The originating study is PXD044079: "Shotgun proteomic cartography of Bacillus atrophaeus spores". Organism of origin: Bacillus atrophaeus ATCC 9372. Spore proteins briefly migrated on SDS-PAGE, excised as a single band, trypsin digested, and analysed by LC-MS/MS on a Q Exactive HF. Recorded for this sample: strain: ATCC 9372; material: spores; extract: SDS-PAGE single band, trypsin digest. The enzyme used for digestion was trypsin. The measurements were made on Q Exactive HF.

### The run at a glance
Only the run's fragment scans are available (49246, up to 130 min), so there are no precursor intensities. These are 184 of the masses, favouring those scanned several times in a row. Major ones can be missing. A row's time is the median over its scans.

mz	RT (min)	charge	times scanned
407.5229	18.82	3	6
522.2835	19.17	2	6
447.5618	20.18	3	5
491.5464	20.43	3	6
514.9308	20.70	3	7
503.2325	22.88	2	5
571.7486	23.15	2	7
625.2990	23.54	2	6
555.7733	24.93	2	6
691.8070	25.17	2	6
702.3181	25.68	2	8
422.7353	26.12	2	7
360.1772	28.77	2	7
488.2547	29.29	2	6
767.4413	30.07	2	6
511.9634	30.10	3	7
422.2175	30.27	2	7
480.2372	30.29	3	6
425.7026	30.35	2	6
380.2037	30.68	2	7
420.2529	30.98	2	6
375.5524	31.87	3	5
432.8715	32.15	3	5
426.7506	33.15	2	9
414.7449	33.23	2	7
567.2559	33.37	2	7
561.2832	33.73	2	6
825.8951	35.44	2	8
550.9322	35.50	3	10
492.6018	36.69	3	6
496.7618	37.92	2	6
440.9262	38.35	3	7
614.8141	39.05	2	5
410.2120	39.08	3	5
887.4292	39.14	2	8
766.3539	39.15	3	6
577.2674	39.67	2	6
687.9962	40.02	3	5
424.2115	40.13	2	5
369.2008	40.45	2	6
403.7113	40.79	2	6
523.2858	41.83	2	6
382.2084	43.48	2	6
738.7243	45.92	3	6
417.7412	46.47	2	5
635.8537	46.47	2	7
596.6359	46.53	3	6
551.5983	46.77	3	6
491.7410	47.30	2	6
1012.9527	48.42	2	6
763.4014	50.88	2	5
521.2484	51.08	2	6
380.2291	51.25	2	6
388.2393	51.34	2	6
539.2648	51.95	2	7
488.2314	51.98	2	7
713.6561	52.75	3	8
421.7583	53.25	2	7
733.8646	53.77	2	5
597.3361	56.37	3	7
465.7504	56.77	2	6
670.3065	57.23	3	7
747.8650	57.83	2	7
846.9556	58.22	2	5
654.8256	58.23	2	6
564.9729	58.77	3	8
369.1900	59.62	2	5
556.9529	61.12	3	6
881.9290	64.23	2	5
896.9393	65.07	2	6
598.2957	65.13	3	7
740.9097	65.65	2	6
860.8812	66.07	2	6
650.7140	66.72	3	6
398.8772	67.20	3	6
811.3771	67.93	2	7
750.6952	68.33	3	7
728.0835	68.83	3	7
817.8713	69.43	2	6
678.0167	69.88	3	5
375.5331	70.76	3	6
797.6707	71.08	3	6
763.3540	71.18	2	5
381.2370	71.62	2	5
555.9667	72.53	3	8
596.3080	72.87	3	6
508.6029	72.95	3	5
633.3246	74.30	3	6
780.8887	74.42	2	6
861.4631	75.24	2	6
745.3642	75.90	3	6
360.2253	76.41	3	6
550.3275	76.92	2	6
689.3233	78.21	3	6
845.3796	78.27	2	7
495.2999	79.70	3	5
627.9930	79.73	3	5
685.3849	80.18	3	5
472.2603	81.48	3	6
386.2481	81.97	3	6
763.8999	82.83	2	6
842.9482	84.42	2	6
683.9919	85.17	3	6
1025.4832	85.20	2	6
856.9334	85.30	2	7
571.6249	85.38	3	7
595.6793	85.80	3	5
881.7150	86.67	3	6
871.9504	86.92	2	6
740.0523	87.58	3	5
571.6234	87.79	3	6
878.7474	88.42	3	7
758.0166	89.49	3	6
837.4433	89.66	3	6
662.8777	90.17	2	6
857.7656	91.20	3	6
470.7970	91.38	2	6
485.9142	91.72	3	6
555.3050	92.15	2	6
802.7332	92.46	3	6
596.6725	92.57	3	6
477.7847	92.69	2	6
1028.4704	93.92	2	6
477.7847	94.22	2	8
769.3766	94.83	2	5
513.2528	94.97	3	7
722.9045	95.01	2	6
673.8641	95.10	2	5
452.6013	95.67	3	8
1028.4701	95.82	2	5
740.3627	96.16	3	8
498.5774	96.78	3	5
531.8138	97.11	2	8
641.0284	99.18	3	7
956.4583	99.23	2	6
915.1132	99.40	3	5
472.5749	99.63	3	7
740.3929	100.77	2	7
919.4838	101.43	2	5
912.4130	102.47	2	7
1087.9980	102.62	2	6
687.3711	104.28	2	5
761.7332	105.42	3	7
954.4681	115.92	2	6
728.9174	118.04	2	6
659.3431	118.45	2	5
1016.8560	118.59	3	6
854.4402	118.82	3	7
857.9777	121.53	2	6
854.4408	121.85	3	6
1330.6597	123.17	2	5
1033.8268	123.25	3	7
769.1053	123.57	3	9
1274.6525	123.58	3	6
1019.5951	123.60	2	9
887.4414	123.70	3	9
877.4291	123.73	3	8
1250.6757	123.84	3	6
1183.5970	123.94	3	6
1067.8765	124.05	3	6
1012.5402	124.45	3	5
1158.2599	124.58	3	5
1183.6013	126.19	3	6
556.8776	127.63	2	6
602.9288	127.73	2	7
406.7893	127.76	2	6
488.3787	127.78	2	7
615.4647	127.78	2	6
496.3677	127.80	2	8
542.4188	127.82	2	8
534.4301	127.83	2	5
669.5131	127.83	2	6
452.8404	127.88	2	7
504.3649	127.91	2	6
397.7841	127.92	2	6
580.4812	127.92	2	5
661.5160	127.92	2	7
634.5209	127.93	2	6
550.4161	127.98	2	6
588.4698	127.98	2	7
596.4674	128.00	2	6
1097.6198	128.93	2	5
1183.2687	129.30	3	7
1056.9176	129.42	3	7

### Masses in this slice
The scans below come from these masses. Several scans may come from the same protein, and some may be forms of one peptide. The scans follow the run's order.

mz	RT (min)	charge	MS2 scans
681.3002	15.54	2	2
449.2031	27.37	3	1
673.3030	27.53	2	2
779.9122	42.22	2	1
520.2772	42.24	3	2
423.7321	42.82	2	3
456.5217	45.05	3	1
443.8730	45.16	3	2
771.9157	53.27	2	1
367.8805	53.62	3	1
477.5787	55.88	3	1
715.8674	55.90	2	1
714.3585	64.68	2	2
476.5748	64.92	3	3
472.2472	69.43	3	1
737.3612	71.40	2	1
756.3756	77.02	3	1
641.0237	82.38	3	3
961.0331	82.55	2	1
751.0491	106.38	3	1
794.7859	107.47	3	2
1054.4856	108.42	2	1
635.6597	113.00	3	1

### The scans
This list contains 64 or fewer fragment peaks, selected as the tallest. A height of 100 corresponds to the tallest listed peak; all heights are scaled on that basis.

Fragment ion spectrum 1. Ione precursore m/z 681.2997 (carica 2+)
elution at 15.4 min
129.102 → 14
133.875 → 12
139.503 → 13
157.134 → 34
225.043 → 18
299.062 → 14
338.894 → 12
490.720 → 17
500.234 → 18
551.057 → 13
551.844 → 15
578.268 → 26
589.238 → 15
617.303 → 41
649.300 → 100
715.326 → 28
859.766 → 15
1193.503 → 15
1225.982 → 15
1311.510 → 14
Annotated peaks:
  157.13 a2
  500.23 b5
  578.27 y4
  589.24 y9(2+)
  649.30 precursor-CH4SO(2+)
  715.33 y5
Candidates, best first: {"ALDEAM[+15.9949]HQM[+15.9949]QR": "90%"}

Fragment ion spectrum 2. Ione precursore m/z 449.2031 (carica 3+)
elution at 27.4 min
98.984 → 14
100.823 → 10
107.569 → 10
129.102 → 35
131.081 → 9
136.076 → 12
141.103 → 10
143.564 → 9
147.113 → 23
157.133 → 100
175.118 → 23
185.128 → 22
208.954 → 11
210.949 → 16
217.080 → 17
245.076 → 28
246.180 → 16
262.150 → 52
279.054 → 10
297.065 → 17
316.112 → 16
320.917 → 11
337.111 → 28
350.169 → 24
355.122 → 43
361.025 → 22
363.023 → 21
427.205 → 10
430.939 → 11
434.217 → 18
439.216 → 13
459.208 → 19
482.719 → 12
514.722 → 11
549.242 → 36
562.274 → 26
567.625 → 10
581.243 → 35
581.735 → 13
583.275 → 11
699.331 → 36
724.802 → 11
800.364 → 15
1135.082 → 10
Against scan 1, this peptide measures about 16.00 Da lighter. Shifted by that mass, divided by the ion's charge: scan 1's y4 to 562.27, y5 to 699.33, y9(2+) to 581.24.
Annotated peaks:
  157.13 a2
  175.12 y1
  185.13 b2
  316.11 int(DEA)
  350.17 y5(2+)
  427.21 y7-CH4SO(2+)
  434.22 y3
  459.21 y7(2+)
  514.72 y8-H2O(2+)
  549.24 y9-CH4SO(2+)
  562.27 y4
  581.24 y9(2+)
  699.33 y5
Candidates, best first: {"ALDEAM[+15.9949]HQMQR": "99%"}

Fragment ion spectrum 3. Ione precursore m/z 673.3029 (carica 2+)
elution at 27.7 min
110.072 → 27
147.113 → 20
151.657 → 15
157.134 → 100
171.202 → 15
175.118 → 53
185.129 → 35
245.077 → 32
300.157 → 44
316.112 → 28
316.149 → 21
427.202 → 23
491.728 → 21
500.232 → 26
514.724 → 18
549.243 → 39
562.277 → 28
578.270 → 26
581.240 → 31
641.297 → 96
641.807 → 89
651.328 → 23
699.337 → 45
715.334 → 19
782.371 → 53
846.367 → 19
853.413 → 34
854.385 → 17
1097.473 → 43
The same neutral mass as scan 2, at another charge and at about the same time. Shared peaks include scan 2's b2, y1, y4, y5 and y9(2+).
Annotated peaks:
  110.07 imm. H
  157.13 a2
  175.12 y1
  185.13 b2
  245.08 int(DE)
  300.16 b3
  316.11 int(DEA)
  500.23 b5
  514.72 y8-H2O(2+)
  549.24 y9-CH4SO(2+)
  562.28 y4
  581.24 y9(2+)
  699.34 y5
  782.37 y6-CH4SO
  846.37 y6
  853.41 y7-CH4SO
  1097.47 y9-CH4SO
Candidates, best first: {"ALDEAM[+15.9949]HQMQR": "85%", "ALDEAMHQM[+15.9949]QR": "15%"}

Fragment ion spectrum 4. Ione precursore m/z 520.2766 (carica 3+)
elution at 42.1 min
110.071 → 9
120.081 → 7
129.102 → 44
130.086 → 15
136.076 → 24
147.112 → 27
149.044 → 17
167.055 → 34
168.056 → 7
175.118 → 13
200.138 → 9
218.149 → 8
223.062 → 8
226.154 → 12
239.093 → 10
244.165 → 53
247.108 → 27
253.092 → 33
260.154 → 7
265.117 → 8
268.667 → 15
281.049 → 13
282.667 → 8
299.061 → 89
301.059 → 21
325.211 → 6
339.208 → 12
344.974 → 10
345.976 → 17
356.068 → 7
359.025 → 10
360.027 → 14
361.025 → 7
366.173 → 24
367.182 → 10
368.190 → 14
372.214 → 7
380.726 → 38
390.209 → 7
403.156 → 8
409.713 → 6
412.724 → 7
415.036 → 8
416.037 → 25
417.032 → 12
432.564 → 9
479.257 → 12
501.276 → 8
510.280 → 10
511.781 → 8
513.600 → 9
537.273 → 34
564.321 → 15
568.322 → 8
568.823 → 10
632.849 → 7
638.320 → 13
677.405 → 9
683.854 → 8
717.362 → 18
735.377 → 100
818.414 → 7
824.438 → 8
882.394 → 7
Annotated peaks:
  110.07 imm. H
  120.08 imm. F
  175.12 y1
  200.14 b2
  282.67 b5(2+)
  339.21 b6(2+)
  368.19 y6(2+)
  390.21 y3
  412.72 b7(2+)
  511.78 b9(2+)
  537.27 y4
  564.32 b5
  638.32 y5
  677.41 b6
  683.85 b12-H2O(2+)
  717.36 y6-H2O
  735.38 y6
  818.41 y7-CH4SO
  824.44 b7
  882.39 y7
Candidates, best first: {"KAHNILM[+15.9949]PTFSQR": "99%"}

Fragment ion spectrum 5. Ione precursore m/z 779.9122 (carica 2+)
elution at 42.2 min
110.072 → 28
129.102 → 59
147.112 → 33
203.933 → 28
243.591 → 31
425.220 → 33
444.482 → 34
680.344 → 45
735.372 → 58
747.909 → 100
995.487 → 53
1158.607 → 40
Annotated peaks:
  110.07 imm. H
  680.34 y11(2+)
  735.37 y6
  747.91 precursor-CH4SO(2+)
  995.49 y8
Candidates, best first: {"KAHNILM[+15.9949]PTFSQR": "90%"}

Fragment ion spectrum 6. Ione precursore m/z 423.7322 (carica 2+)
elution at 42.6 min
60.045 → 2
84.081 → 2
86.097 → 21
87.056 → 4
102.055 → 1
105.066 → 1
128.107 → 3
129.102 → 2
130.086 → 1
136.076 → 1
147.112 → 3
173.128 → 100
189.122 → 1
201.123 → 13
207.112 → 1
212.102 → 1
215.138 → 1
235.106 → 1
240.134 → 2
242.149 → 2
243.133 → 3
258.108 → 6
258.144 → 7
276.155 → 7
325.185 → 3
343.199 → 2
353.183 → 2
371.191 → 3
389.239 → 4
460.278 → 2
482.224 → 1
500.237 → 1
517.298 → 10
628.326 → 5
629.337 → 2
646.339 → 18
Annotated peaks:
  60.05 a1
  84.08 imm. K-NH3
  86.10 imm. L/I
  102.06 imm. E
  129.10 y1-H2O
  130.09 y1-NH3
  147.11 y1
  173.13 a2
  201.12 b2
  215.14 int(IE-CO)
  242.15 int(GAL)
  243.13 int(IE)
  258.11 int(EGA)
  258.14 y2-H2O
  276.16 y2
  371.19 int(IEGA)
  389.24 y3
  460.28 y4
  517.30 y5
  628.33 y6-H2O
  646.34 y6
Candidates, best first: {"SIEGALEK": "99%"}

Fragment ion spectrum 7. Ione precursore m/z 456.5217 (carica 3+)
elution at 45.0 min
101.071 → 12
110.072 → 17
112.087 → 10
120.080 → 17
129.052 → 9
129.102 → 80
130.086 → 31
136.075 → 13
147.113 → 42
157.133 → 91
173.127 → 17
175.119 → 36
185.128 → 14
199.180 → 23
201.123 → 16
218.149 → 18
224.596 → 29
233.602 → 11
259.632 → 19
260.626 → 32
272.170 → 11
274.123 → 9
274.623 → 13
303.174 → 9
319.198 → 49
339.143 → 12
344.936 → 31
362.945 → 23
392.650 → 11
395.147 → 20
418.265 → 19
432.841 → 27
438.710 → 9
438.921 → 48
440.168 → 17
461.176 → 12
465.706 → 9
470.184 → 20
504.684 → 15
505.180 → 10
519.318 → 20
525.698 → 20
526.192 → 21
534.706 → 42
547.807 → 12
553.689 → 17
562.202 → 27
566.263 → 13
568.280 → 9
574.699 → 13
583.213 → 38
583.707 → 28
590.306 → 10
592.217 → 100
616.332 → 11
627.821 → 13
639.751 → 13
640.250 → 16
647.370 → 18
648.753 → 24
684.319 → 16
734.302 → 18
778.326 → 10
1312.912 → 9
Against scan 3, the neutral mass is about 21.95 Da heavier. The peaks in common include scan 3's b2 and y1. Shifted by that mass, divided by the ion's charge: scan 3's y9(2+) to 592.22.
Annotated peaks:
  101.07 imm. Q
  110.07 imm. H
  112.09 imm. R-NH3
  157.13 a2
  175.12 y1
  185.13 b2
  303.17 y2
  395.15 y9(3+)
  432.84 y10(3+)
  525.70 y8-H2O(2+)
  526.19 y8-NH3(2+)
  534.71 y8(2+)
  583.21 y9-H2O(2+)
  583.71 y9-NH3(2+)
  592.22 y9(2+)
  639.75 y10-H2O(2+)
  640.25 y10-NH3(2+)
  648.75 y10(2+)
Candidates, best first: {"ALDEAMHQMQR, carrying a calcium ion in place of two protons (+37.947 Da) at an undetermined site": "90%"}

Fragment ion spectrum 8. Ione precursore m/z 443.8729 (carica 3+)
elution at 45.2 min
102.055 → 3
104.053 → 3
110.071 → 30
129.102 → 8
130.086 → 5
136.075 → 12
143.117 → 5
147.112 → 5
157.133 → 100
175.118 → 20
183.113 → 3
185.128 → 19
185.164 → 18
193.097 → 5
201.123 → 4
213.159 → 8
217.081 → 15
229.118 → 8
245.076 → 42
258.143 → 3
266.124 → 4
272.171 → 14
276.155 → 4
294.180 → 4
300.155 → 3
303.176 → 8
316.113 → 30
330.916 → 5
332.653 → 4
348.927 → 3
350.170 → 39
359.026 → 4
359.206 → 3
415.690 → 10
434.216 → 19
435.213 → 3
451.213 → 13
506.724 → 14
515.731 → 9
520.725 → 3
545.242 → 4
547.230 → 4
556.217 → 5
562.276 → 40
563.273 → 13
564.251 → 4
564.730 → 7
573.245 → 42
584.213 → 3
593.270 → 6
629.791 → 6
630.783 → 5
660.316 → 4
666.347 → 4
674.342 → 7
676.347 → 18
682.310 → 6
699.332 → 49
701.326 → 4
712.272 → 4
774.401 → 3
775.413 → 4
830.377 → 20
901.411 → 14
Against scan 2, the neutral mass is about 15.99 Da lighter. Shared peaks include that scan's b2, y1, y3, y4, y5 and y5(2+). Moved by the same mass, divided by the ion's charge: that scan's y7(2+) to 451.21, y9(2+) to 573.25.
Annotated peaks:
  102.06 imm. E
  104.05 imm. M
  110.07 imm. H
  157.13 a2
  175.12 y1
  185.13 b2
  201.12 int(LD-CO)
  217.08 int(DE-CO)
  229.12 int(LD)
  245.08 int(DE)
  266.12 int(HQ)
  300.16 b3
  303.18 y2
  316.11 int(DEA)
  350.17 y5(2+)
  415.69 y6(2+)
  434.22 y3
  451.21 y7(2+)
  506.72 y8-H2O(2+)
  515.73 y8(2+)
  545.24 y4-NH3
  562.28 y4
  564.73 y9-NH3(2+)
  573.25 y9(2+)
  629.79 y10(2+)
  682.31 y5-NH3
  699.33 y5
  830.38 y6
  901.41 y7
Candidates, best first: {"ALDEAMHQMQR": "99%"}

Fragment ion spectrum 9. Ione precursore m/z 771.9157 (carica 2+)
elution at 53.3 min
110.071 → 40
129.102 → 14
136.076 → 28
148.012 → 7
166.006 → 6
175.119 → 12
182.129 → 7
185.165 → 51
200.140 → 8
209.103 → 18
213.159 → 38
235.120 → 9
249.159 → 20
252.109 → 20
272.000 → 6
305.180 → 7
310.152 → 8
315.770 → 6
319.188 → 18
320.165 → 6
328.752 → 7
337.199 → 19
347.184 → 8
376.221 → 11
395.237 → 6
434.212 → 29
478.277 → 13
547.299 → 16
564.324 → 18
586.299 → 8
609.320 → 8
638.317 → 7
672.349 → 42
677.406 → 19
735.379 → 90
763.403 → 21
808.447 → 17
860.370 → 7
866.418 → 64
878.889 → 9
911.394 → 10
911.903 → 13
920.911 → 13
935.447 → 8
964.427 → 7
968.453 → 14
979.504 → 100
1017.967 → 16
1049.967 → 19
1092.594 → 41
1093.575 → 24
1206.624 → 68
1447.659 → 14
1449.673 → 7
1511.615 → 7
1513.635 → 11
Against scan 4, this peptide measures about 15.99 Da lighter. The peaks in common include that scan's b2, b5, b6, y1, y5 and y6. Shifted by that mass: scan 4's b7 to 808.45, y7 to 866.42.
Annotated peaks:
  110.07 imm. H
  175.12 y1
  182.13 b2-H2O
  200.14 b2
  209.10 int(AH)
  252.11 int(HN)
  319.19 b3-H2O
  337.20 b3
  434.21 b4-NH3
  478.28 int(HNIL)
  547.30 b5-NH3
  564.32 b5
  638.32 y5
  672.35 y11(2+)
  677.41 b6
  735.38 y6
  763.40 precursor-NH3(2+)
  808.45 b7
  866.42 y7
  979.50 y8
  1092.59 y9
  1206.62 y10
Candidates, best first: {"KAHNILMPTFSQR": "99%"}

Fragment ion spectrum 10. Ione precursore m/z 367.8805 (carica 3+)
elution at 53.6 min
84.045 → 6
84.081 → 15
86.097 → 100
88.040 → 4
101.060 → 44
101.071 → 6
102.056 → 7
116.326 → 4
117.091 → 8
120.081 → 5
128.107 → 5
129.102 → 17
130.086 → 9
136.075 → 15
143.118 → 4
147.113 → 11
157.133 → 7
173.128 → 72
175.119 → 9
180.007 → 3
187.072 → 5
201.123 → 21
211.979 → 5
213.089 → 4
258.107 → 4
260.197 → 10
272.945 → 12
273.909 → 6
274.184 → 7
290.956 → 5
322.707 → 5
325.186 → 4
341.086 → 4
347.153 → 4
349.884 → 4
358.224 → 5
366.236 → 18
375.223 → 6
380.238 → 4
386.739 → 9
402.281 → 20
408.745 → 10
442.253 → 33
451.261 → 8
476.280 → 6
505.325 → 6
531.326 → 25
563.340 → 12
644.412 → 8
Compared with scan 6, this peptide measures about 255.17 Da heavier. The peaks in common include scan 6's b2. Shifted by that mass: that scan's y1 to 402.28 (y3 here), y2 to 531.33 (y4 here), y3 to 644.41 (y5 here).
Annotated peaks:
  84.05 imm. E-H2O
  84.08 imm. K-NH3
  86.10 imm. L/I
  102.06 imm. E
  173.13 a2
  175.12 y1
  187.07 int(EG)
  201.12 b2
  258.11 int(EGA)
  274.18 y2
  322.71 y5(2+)
  358.22 y6(2+)
  386.74 y7(2+)
  402.28 y3
  442.25 y8-H2O(2+)
  451.26 y8(2+)
  531.33 y4
  644.41 y5
Candidates, best first: {"SIEGALEKVR": "99%"}

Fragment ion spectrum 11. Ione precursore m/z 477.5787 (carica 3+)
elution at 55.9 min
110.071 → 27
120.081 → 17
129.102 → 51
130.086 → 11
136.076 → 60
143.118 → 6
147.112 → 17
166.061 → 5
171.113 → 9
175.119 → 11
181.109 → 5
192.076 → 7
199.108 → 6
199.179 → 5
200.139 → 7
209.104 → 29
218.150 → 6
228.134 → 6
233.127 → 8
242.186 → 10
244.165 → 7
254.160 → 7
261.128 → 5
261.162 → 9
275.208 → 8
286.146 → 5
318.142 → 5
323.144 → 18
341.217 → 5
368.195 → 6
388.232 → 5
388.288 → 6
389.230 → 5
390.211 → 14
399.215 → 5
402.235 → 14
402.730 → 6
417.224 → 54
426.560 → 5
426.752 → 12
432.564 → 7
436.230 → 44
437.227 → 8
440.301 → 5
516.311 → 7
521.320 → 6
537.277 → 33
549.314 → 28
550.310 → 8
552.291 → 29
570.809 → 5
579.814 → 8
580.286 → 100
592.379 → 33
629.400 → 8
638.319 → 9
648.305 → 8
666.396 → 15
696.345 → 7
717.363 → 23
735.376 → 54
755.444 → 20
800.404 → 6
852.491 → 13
Against scan 4, the neutral mass is about 128.09 Da lighter. The peaks in common include that scan's y1, y3, y4, y5, y6 and y6(2+). Shifted by that mass: that scan's b5 to 436.23 (b4 here), b6 to 549.31 (b5 here), b7 to 696.35 (b6 here).
Annotated peaks:
  110.07 imm. H
  120.08 imm. F
  175.12 y1
  181.11 a2
  209.10 b2
  286.15 y2-NH3
  323.14 b3
  341.22 int(NIL)
  368.20 y6(2+)
  390.21 y3
  436.23 b4
  521.32 a5
  537.28 y4
  549.31 b5
  638.32 y5
  696.35 b6
  717.36 y6-H2O
  735.38 y6
Candidates, best first: {"AHNILM[+15.9949]PTFSQR": "99%"}
Looks chimeric with: RPYYPYGFLKK/3 at m/z 477.93, with y1 147.11, b2 254.16, y2 275.21, y3 388.29, b3 417.22, b4 580.29, y5 592.38, y6 755.44, y7 852.49

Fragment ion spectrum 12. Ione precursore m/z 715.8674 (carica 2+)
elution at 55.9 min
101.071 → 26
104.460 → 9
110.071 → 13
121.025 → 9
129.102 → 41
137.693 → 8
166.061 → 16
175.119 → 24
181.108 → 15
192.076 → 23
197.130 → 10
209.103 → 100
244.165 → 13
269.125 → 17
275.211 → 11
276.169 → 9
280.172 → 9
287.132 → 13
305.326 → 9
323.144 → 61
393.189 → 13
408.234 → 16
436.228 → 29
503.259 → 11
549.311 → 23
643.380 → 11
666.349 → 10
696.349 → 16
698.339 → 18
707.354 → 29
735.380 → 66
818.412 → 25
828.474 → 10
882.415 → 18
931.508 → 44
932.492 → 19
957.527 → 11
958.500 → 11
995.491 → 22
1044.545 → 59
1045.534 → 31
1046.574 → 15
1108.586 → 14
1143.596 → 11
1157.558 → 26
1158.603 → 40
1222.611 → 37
Same neutral mass as scan 11, in a different charge state and at about the same time. Shared peaks include that scan's b2, b3, b4, b5, b6, y1 and y6.
Annotated peaks:
  101.07 imm. Q
  110.07 imm. H
  175.12 y1
  181.11 a2
  209.10 b2
  323.14 b3
  408.23 a4
  436.23 b4
  549.31 b5
  696.35 b6
  707.35 precursor-NH3(2+)
  735.38 y6
  818.41 y7-CH4SO
  882.42 y7
  995.49 y8
  1108.59 y9
  1222.61 y10
Candidates, best first: {"AHNILM[+15.9949]PTFSQR": "99%"}

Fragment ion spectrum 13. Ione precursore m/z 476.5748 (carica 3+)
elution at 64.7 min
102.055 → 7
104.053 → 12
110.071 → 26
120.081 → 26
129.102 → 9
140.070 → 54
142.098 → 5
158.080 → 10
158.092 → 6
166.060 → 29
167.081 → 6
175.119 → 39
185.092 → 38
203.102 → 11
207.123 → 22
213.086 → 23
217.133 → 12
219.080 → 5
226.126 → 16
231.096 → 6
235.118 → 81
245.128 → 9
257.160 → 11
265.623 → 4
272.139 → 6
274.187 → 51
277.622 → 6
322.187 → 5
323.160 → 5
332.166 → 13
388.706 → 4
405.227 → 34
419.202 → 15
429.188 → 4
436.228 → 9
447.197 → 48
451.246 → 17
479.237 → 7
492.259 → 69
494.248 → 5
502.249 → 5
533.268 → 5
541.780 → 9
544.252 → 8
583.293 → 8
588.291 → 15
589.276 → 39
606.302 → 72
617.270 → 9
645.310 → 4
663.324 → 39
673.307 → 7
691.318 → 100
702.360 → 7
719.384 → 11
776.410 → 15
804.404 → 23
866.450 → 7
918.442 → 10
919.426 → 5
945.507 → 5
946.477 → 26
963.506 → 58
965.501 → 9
Annotated peaks:
  102.06 a1
  104.05 imm. M
  110.07 imm. H
  120.08 imm. F
  158.09 y1-NH3
  175.12 y1
  203.10 a2
  207.12 int(PH-CO)
  213.09 b2-H2O
  217.13 int(PF-CO)
  219.08 int(SM)
  231.10 b2
  235.12 int(PH)
  245.13 int(PF)
  257.16 y2-NH3
  274.19 y2
  405.23 y3
  447.20 b4-H2O
  479.24 int(PHPF)
  492.26 y4
  541.78 y9-H2O(2+)
  544.25 b5-H2O
  588.29 y5-H2O
  589.28 y5-NH3
  606.30 y5
  691.32 b6-H2O
  702.36 y6-NH3
  719.38 y6
  804.40 b7-H2O
  866.45 y7
  918.44 b8-H2O
  919.43 b8-NH3
  946.48 y8-NH3
  963.51 y8
Candidates, best first: {"ETPHPFINSMVR": "99%"}

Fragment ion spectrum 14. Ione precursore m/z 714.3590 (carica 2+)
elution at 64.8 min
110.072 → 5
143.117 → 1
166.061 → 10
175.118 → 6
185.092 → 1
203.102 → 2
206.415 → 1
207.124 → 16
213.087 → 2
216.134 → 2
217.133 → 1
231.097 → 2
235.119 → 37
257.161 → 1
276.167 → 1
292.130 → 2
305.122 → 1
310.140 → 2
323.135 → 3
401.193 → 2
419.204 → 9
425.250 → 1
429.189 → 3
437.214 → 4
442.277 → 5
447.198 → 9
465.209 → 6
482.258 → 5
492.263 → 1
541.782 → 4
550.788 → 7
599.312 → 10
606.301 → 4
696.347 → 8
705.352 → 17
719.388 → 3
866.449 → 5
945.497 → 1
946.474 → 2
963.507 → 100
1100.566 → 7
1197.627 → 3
The same neutral mass as scan 13, at another charge and at about the same time. Recurring here: that scan's b2, y1, y4, y5, y6, y7 and y8.
Annotated peaks:
  110.07 imm. H
  175.12 y1
  203.10 a2
  207.12 int(PH-CO)
  213.09 b2-H2O
  231.10 b2
  235.12 int(PH)
  257.16 y2-NH3
  310.14 b3-H2O
  437.21 a4
  447.20 b4-H2O
  465.21 b4
  482.26 y8(2+)
  492.26 y4
  541.78 y9-H2O(2+)
  550.79 y9(2+)
  599.31 y10(2+)
  606.30 y5
  705.35 precursor-H2O(2+)
  719.39 y6
  866.45 y7
  945.50 y8-H2O
  946.47 y8-NH3
  963.51 y8
  1100.57 y9
  1197.63 y10
Candidates, best first: {"ETPHPFINSMVR": "99%"}

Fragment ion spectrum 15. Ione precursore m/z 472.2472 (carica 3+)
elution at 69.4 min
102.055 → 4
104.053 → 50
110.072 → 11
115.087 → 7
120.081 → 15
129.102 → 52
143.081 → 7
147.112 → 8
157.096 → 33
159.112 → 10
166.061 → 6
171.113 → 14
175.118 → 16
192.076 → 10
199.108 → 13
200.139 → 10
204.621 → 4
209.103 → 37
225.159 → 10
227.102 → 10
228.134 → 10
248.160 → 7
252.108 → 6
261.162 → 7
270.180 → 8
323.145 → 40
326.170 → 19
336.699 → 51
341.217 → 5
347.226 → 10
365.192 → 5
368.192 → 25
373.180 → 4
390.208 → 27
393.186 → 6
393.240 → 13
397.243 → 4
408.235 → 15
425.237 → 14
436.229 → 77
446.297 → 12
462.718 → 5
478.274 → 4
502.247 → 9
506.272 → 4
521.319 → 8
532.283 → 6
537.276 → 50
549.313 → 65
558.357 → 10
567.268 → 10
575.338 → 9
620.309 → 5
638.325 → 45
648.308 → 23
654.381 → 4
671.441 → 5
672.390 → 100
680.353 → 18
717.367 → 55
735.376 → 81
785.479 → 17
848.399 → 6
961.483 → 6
Relative to scan 11, the neutral mass is about 15.99 Da lighter. Shared peaks include scan 11's b4, b5, y1, y3, y4, y5, y6 and y6(2+). Shifted by that mass: that scan's b6 to 680.35.
Annotated peaks:
  104.05 imm. M
  110.07 imm. H
  120.08 imm. F
  171.11 int(PT-CO)
  175.12 y1
  199.11 int(PT)
  200.14 int(NI-CO)
  209.10 b2
  228.13 int(NI)
  252.11 int(HN)
  323.15 b3
  341.22 int(NIL)
  365.19 int(HNI)
  368.19 y6(2+)
  373.18 y3-NH3
  390.21 y3
  408.24 a4
  436.23 b4
  478.27 int(HNIL)
  521.32 a5
  532.28 b5-NH3
  537.28 y4
  549.31 b5
  620.31 y5-H2O
  638.33 y5
  680.35 b6
  717.37 y6-H2O
  735.38 y6
  848.40 y7-H2O
  961.48 y8-H2O
Candidates, best first: {"AHNILMPTFSQR": "99%"}
Looks chimeric with: GVLPEVVTK/2 at m/z 471.29, with y1 147.11, b2 157.10, y2 248.16, b3 270.18, y3 347.23, y4 446.30, y5 575.34, y6 672.39, y7 785.48

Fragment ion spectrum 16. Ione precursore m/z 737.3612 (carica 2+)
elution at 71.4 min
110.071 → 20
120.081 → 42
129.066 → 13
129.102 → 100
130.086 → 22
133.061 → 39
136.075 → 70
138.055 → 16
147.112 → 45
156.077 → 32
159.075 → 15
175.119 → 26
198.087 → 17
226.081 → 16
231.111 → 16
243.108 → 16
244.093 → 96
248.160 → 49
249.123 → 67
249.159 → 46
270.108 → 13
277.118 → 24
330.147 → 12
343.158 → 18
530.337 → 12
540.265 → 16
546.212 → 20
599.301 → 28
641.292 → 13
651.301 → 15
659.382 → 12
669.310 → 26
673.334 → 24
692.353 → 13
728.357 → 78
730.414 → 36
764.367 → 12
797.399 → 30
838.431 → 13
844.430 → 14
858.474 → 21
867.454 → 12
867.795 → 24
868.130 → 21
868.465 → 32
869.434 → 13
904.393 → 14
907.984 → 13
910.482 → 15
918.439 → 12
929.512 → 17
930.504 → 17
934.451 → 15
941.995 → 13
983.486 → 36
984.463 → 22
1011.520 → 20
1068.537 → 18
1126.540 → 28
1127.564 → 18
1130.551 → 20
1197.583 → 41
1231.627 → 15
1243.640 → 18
Annotated peaks:
  120.08 imm. F
  129.10 y1-H2O
  130.09 y1-NH3
  136.08 imm. Y
  147.11 y1
  248.16 y2
  249.12 a2
  277.12 b2
  330.15 b3-H2O
  540.27 y4
  546.21 b5-H2O
  599.30 y10(2+)
  651.30 y5-H2O
  669.31 y5
  728.36 precursor-H2O(2+)
  797.40 y6
  910.48 y7
  934.45 b8
  1011.52 y8
  1197.58 y10
Candidates, best first: {"EFADTLKEYETK": "99%"}

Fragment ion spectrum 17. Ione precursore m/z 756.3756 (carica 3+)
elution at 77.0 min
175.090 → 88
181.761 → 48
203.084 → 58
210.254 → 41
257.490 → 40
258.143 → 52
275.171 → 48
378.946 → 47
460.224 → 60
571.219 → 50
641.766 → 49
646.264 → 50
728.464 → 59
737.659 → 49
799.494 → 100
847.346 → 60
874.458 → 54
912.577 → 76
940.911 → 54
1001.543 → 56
Annotated peaks:
  175.09 a2
  203.08 b2
  258.14 y2-NH3
  275.17 y2
  460.22 b4
  571.22 b9(2+)
  728.46 y6
  799.49 y7
  912.58 y8
Candidates, best first: {"AMKEYHSM[+15.9949]M[+15.9949]VDIAVQLIQK": "80%"}

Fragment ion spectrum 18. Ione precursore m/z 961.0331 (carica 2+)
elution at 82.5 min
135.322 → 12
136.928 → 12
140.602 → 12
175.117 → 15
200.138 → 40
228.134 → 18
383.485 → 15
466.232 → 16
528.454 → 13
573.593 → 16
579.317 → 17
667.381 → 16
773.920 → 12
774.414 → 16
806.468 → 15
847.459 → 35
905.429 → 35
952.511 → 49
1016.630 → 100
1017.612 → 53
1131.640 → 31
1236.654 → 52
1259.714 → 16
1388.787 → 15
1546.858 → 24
Annotated peaks:
  175.12 y1
  200.14 a2
  228.13 b2
  466.23 y3
  579.32 y4
  773.92 y13(2+)
  806.47 y6
  847.46 y14(2+)
  905.43 b8
  952.51 precursor-NH3(2+)
  1016.63 y8
  1131.64 y9
  1259.71 y10
  1388.79 y11
  1546.86 y13
Candidates, best first: {"NLFGTEKDPIKVIQYR": "99%"}

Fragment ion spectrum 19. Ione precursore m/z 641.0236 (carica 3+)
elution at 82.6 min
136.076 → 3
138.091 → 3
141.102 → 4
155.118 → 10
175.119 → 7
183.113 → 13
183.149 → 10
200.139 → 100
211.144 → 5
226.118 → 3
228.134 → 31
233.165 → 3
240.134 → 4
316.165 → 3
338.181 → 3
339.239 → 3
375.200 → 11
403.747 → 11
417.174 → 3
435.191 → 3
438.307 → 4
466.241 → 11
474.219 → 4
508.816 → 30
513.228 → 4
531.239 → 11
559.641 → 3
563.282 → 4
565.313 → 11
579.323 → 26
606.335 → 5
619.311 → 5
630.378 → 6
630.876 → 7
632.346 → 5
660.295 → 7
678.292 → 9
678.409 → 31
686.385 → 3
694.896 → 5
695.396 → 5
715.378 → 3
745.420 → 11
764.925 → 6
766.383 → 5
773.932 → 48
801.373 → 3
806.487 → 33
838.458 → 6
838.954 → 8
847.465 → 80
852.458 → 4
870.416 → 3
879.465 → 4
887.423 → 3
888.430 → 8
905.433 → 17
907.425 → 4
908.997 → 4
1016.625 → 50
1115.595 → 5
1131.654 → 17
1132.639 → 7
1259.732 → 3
Same neutral mass as scan 18, at another charge and at about the same time. Shared peaks include that scan's b8, y1, y3, y4, y8, y9, y13(2+) and y14(2+).
Annotated peaks:
  136.08 imm. Y
  175.12 y1
  183.15 int(PI-CO)
  200.14 a2
  211.14 int(PI)
  228.13 b2
  338.18 y2
  339.24 int(PIK)
  375.20 b3
  403.75 y6(2+)
  438.31 int(PIKV)
  466.24 y3
  474.22 int(TEKD)
  508.82 y8(2+)
  565.31 y14(3+)
  579.32 y4
  630.38 y10(2+)
  630.88 y10(2+) 13C
  686.39 y11-NH3(2+)
  694.90 y11(2+)
  695.40 y11(2+) 13C
  745.42 y12(2+)
  764.93 y13-H2O(2+)
  773.93 y13(2+)
  806.49 y6
  838.46 y14-H2O(2+)
  838.95 y14-NH3(2+)
  847.47 y14(2+)
  887.42 b8-H2O
  905.43 b8
  1016.63 y8
  1131.65 y9
Candidates, best first: {"NLFGTEKDPIKVIQYR": "99%"}

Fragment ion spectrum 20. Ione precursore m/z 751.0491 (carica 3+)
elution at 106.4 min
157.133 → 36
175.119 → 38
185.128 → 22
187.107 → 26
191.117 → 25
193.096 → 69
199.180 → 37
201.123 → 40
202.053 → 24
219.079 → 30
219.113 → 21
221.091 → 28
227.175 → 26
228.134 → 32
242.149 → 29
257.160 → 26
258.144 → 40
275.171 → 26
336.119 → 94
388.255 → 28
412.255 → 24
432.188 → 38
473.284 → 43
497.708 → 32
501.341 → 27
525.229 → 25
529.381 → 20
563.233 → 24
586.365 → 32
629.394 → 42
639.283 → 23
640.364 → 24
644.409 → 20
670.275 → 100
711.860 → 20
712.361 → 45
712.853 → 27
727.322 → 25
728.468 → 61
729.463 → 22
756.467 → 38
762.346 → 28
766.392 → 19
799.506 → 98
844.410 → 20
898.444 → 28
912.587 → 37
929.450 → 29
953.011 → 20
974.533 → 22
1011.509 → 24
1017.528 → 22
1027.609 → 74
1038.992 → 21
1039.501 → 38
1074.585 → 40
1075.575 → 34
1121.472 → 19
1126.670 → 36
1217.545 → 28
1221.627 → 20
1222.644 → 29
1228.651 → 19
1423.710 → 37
Annotated peaks:
  219.08 b2
  257.16 y2-H2O
  258.14 y2-NH3
  275.17 y2
  388.26 y3
  412.26 int(IAVQ)
  432.19 b7(2+)
  497.71 b8(2+)
  501.34 y4
  563.23 b9(2+)
  629.39 y5
  639.28 b5
  670.28 b11(2+)
  728.47 y6
  762.35 b13(2+)
  799.51 y7
  912.59 y8
  1027.61 y9
  1126.67 y10
Candidates, best first: {"AM[+15.9949]KEYHSMMVDIAVQLIQK": "99%"}

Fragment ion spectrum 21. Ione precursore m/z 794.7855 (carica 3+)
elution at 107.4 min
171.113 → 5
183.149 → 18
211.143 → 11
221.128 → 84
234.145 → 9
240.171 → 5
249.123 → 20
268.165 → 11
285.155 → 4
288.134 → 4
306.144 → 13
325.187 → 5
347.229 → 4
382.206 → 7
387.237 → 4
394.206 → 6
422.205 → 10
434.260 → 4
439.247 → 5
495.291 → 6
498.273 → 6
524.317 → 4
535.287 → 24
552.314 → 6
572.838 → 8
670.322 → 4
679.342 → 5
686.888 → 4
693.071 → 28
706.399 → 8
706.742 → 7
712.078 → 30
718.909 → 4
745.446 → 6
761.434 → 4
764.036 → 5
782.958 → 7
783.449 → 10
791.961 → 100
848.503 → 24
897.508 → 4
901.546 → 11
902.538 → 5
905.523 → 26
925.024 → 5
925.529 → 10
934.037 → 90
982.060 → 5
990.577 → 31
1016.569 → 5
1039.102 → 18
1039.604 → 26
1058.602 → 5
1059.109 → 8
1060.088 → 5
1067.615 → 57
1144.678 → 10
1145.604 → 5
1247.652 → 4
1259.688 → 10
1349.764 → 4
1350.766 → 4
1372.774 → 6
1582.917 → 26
Annotated peaks:
  171.11 int(LG)
  183.15 int(PL-CO)
  211.14 int(PL)
  221.13 a2
  234.15 y2
  249.12 b2
  268.17 int(GPL)
  285.16 int(LGN)
  288.13 b3-H2O
  306.14 b3
  325.19 int(NLP)
  347.23 y3
  382.21 int(PLGN)
  434.26 y4
  495.29 int(PLGNL)
  498.27 b5-H2O
  572.84 y10(2+)
  670.32 b7-NH3
  686.89 y12(2+)
  693.07 y19(3+)
  712.08 y20(3+)
  745.45 y7
  782.96 y14-H2O(2+)
  783.45 y14-NH3(2+)
  791.96 y14(2+)
  848.50 y15(2+)
  901.55 y8
  905.52 y16(2+)
  925.02 y17-H2O(2+)
  925.53 y17-NH3(2+)
  934.04 y17(2+)
  982.06 y18-NH3(2+)
  990.58 y18(2+)
  1016.57 y9
  1039.10 y19(2+)
  1039.60 y19(2+) 13C
  1058.60 y20-H2O(2+)
  1059.11 y20-NH3(2+)
  1067.62 y20(2+)
  1144.68 y10
  1259.69 y11
  1372.77 y12
  1582.92 y14
Candidates, best first: {"TFGPLGNLPLIDKDRPTLSLSK": "99%"}

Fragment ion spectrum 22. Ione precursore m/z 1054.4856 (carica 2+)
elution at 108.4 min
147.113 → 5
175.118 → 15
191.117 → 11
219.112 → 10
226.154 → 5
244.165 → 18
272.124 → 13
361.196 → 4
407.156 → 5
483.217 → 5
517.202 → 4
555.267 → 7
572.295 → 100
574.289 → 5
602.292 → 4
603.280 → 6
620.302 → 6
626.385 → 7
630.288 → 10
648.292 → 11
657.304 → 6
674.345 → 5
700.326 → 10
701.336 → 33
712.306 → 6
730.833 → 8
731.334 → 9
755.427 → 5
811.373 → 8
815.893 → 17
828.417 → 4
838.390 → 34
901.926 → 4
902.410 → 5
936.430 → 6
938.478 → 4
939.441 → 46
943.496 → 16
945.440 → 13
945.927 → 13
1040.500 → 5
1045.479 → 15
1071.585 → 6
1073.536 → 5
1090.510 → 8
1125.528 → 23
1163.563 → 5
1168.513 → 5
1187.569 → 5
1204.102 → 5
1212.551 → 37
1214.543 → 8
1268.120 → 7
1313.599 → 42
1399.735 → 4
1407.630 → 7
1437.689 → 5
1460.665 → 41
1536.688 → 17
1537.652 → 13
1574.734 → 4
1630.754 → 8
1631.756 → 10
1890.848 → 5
Annotated peaks:
  175.12 y1
  191.12 a2
  219.11 b2
  361.20 y2
  407.16 int(FSGD)
  517.20 b6-H2O
  555.27 y4-NH3
  572.30 y4
  620.30 a7
  630.29 b7-H2O
  648.29 b7
  657.30 y10(2+)
  701.34 y5
  730.83 y11(2+)
  731.33 y11(2+) 13C
  815.89 y13(2+)
  838.39 y6
  901.93 y15(2+)
  936.43 y16-H2O(2+)
  939.44 y7
  945.44 y16(2+)
  1045.48 precursor-H2O(2+)
  1125.53 y8
  1212.55 y9
  1313.60 y10
  1407.63 b13
  1460.67 y11
  1536.69 b14
  1630.75 y13
  1631.76 y13 13C
Candidates, best first: {"AFSGDGLFTSWTHEPNWR": "99%"}

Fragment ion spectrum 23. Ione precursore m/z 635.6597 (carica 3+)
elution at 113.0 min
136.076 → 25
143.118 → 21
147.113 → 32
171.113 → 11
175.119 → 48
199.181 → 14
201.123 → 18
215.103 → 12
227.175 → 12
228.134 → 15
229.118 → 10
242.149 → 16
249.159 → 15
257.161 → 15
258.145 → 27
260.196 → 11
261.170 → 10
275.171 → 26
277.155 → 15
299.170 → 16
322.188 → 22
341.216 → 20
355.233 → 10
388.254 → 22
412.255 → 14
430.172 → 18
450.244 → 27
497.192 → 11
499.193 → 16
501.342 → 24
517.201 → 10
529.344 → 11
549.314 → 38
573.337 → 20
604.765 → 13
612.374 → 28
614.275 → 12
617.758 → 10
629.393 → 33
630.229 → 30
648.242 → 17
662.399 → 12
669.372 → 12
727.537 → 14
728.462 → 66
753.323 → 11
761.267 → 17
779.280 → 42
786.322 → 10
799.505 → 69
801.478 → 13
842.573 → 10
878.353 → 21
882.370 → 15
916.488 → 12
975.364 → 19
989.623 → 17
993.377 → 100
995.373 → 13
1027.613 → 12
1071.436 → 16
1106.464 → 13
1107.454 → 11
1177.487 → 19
Relative to scan 20, the neutral mass is about 346.17 Da lighter. Recurring here: that scan's y2, y3, y4, y5, y6, y7 and y9. Moved by the same mass, divided by the ion's charge: scan 20's b11(2+) to 497.19 (b8(2+) here).
Annotated peaks:
  136.08 imm. Y
  143.12 int(AV-CO)
  147.11 y1
  171.11 int(AV)
  199.18 int(LI-CO)
  201.12 int(DI-CO)
  215.10 int(VD)
  227.18 int(LI)
  228.13 int(VQ)
  229.12 int(DI)
  242.15 int(QL)
  257.16 y2-H2O
  258.15 y2-NH3
  275.17 y2
  299.17 int(AVQ)
  341.22 int(VQL)
  355.23 int(QLI)
  388.25 y3
  412.26 int(IAVQ)
  430.17 b3
  497.19 b8(2+)
  499.19 b4-H2O
  501.34 y4
  517.20 b4
  612.37 y5-NH3
  629.39 y5
  630.23 b5-H2O
  648.24 b5
  728.46 y6
  761.27 b6-H2O
  779.28 b6
  799.51 y7
  878.35 b7
  975.36 b8-H2O
  993.38 b8
  1027.61 y9
  1106.46 b9
  1177.49 b10
Candidates, best first: {"EYHSMMVDIAVQLIQK": "99%"}

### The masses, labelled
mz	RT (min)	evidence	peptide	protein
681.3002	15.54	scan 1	ALDEAM[+15.9949]HQM[+15.9949]QR	Bifunctional cytochrome P450/NADPH--P450 reductase (A0ABN3Z921)
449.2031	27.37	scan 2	ALDEAM[+15.9949]HQMQR	Bifunctional cytochrome P450/NADPH--P450 reductase (A0ABN3Z921)
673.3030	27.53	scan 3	ALDEAM[+15.9949]HQMQR (site uncertain)	Bifunctional cytochrome P450/NADPH--P450 reductase (A0ABN3Z921)
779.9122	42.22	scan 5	KAHNILM[+15.9949]PTFSQR	Bifunctional cytochrome P450/NADPH--P450 reductase (A0ABN3Z921)
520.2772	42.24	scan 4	KAHNILM[+15.9949]PTFSQR	Bifunctional cytochrome P450/NADPH--P450 reductase (A0ABN3Z921)
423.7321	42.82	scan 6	SIEGALEK	Bifunctional cytochrome P450/NADPH--P450 reductase (A0ABN3Z921)
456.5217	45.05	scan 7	ALDEAMHQMQR + a calcium ion in place of two protons (+37.947 Da) (site open)	Bifunctional cytochrome P450/NADPH--P450 reductase (A0ABN3Z921)
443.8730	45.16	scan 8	ALDEAMHQMQR	Bifunctional cytochrome P450/NADPH--P450 reductase (A0ABN3Z921)
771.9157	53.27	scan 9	KAHNILMPTFSQR	Bifunctional cytochrome P450/NADPH--P450 reductase (A0ABN3Z921)
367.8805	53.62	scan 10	SIEGALEKVR	Bifunctional cytochrome P450/NADPH--P450 reductase (A0ABN3Z921)
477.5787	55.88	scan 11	AHNILM[+15.9949]PTFSQR	Bifunctional cytochrome P450/NADPH--P450 reductase (A0ABN3Z921)
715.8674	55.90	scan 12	AHNILM[+15.9949]PTFSQR	Bifunctional cytochrome P450/NADPH--P450 reductase (A0ABN3Z921)
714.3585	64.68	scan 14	ETPHPFINSMVR	Bifunctional cytochrome P450/NADPH--P450 reductase (A0ABN3Z921)
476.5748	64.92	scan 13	ETPHPFINSMVR	Bifunctional cytochrome P450/NADPH--P450 reductase (A0ABN3Z921)
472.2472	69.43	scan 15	AHNILMPTFSQR	Bifunctional cytochrome P450/NADPH--P450 reductase (A0ABN3Z921)
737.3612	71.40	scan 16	EFADTLKEYETK	Pit accessory protein (A0ABM5LV50)
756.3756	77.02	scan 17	AMKEYHSM[+15.9949]M[+15.9949]VDIAVQLIQK (uncertain)	Bifunctional cytochrome P450/NADPH--P450 reductase (A0ABN3Z921), if the peptide is right
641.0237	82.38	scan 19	NLFGTEKDPIKVIQYR	Pit accessory protein (A0ABM5LV50)
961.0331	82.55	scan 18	NLFGTEKDPIKVIQYR	Pit accessory protein (A0ABM5LV50)
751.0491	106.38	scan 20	AM[+15.9949]KEYHSMMVDIAVQLIQK	Bifunctional cytochrome P450/NADPH--P450 reductase (A0ABN3Z921)
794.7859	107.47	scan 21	TFGPLGNLPLIDKDRPTLSLSK	Bifunctional cytochrome P450/NADPH--P450 reductase (A0ABN3Z921)
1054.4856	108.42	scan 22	AFSGDGLFTSWTHEPNWR	Bifunctional cytochrome P450/NADPH--P450 reductase (A0ABN3Z921)
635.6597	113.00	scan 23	EYHSMMVDIAVQLIQK	Bifunctional cytochrome P450/NADPH--P450 reductase (A0ABN3Z921)

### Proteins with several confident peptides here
- Scans 1, 2, 3, 4, 5, 6, 7, 8, 9, 10, 11, 12, 13, 14, 15, 20, 21, 22 and 23: 10 peptides of Bifunctional cytochrome P450/NADPH--P450 reductase (BATR1942_01195, A0ABN3Z921). These scans cover residues 12-33, 72-131 and 170-192 of its 1061 residues. Scan 17 may belong here too.
- Scans 16, 18 and 19: 2 peptides of Pit accessory protein (BATR1942_04100, A0ABM5LV50). These scans cover residues 40-51 and 162-177 of its 205 residues.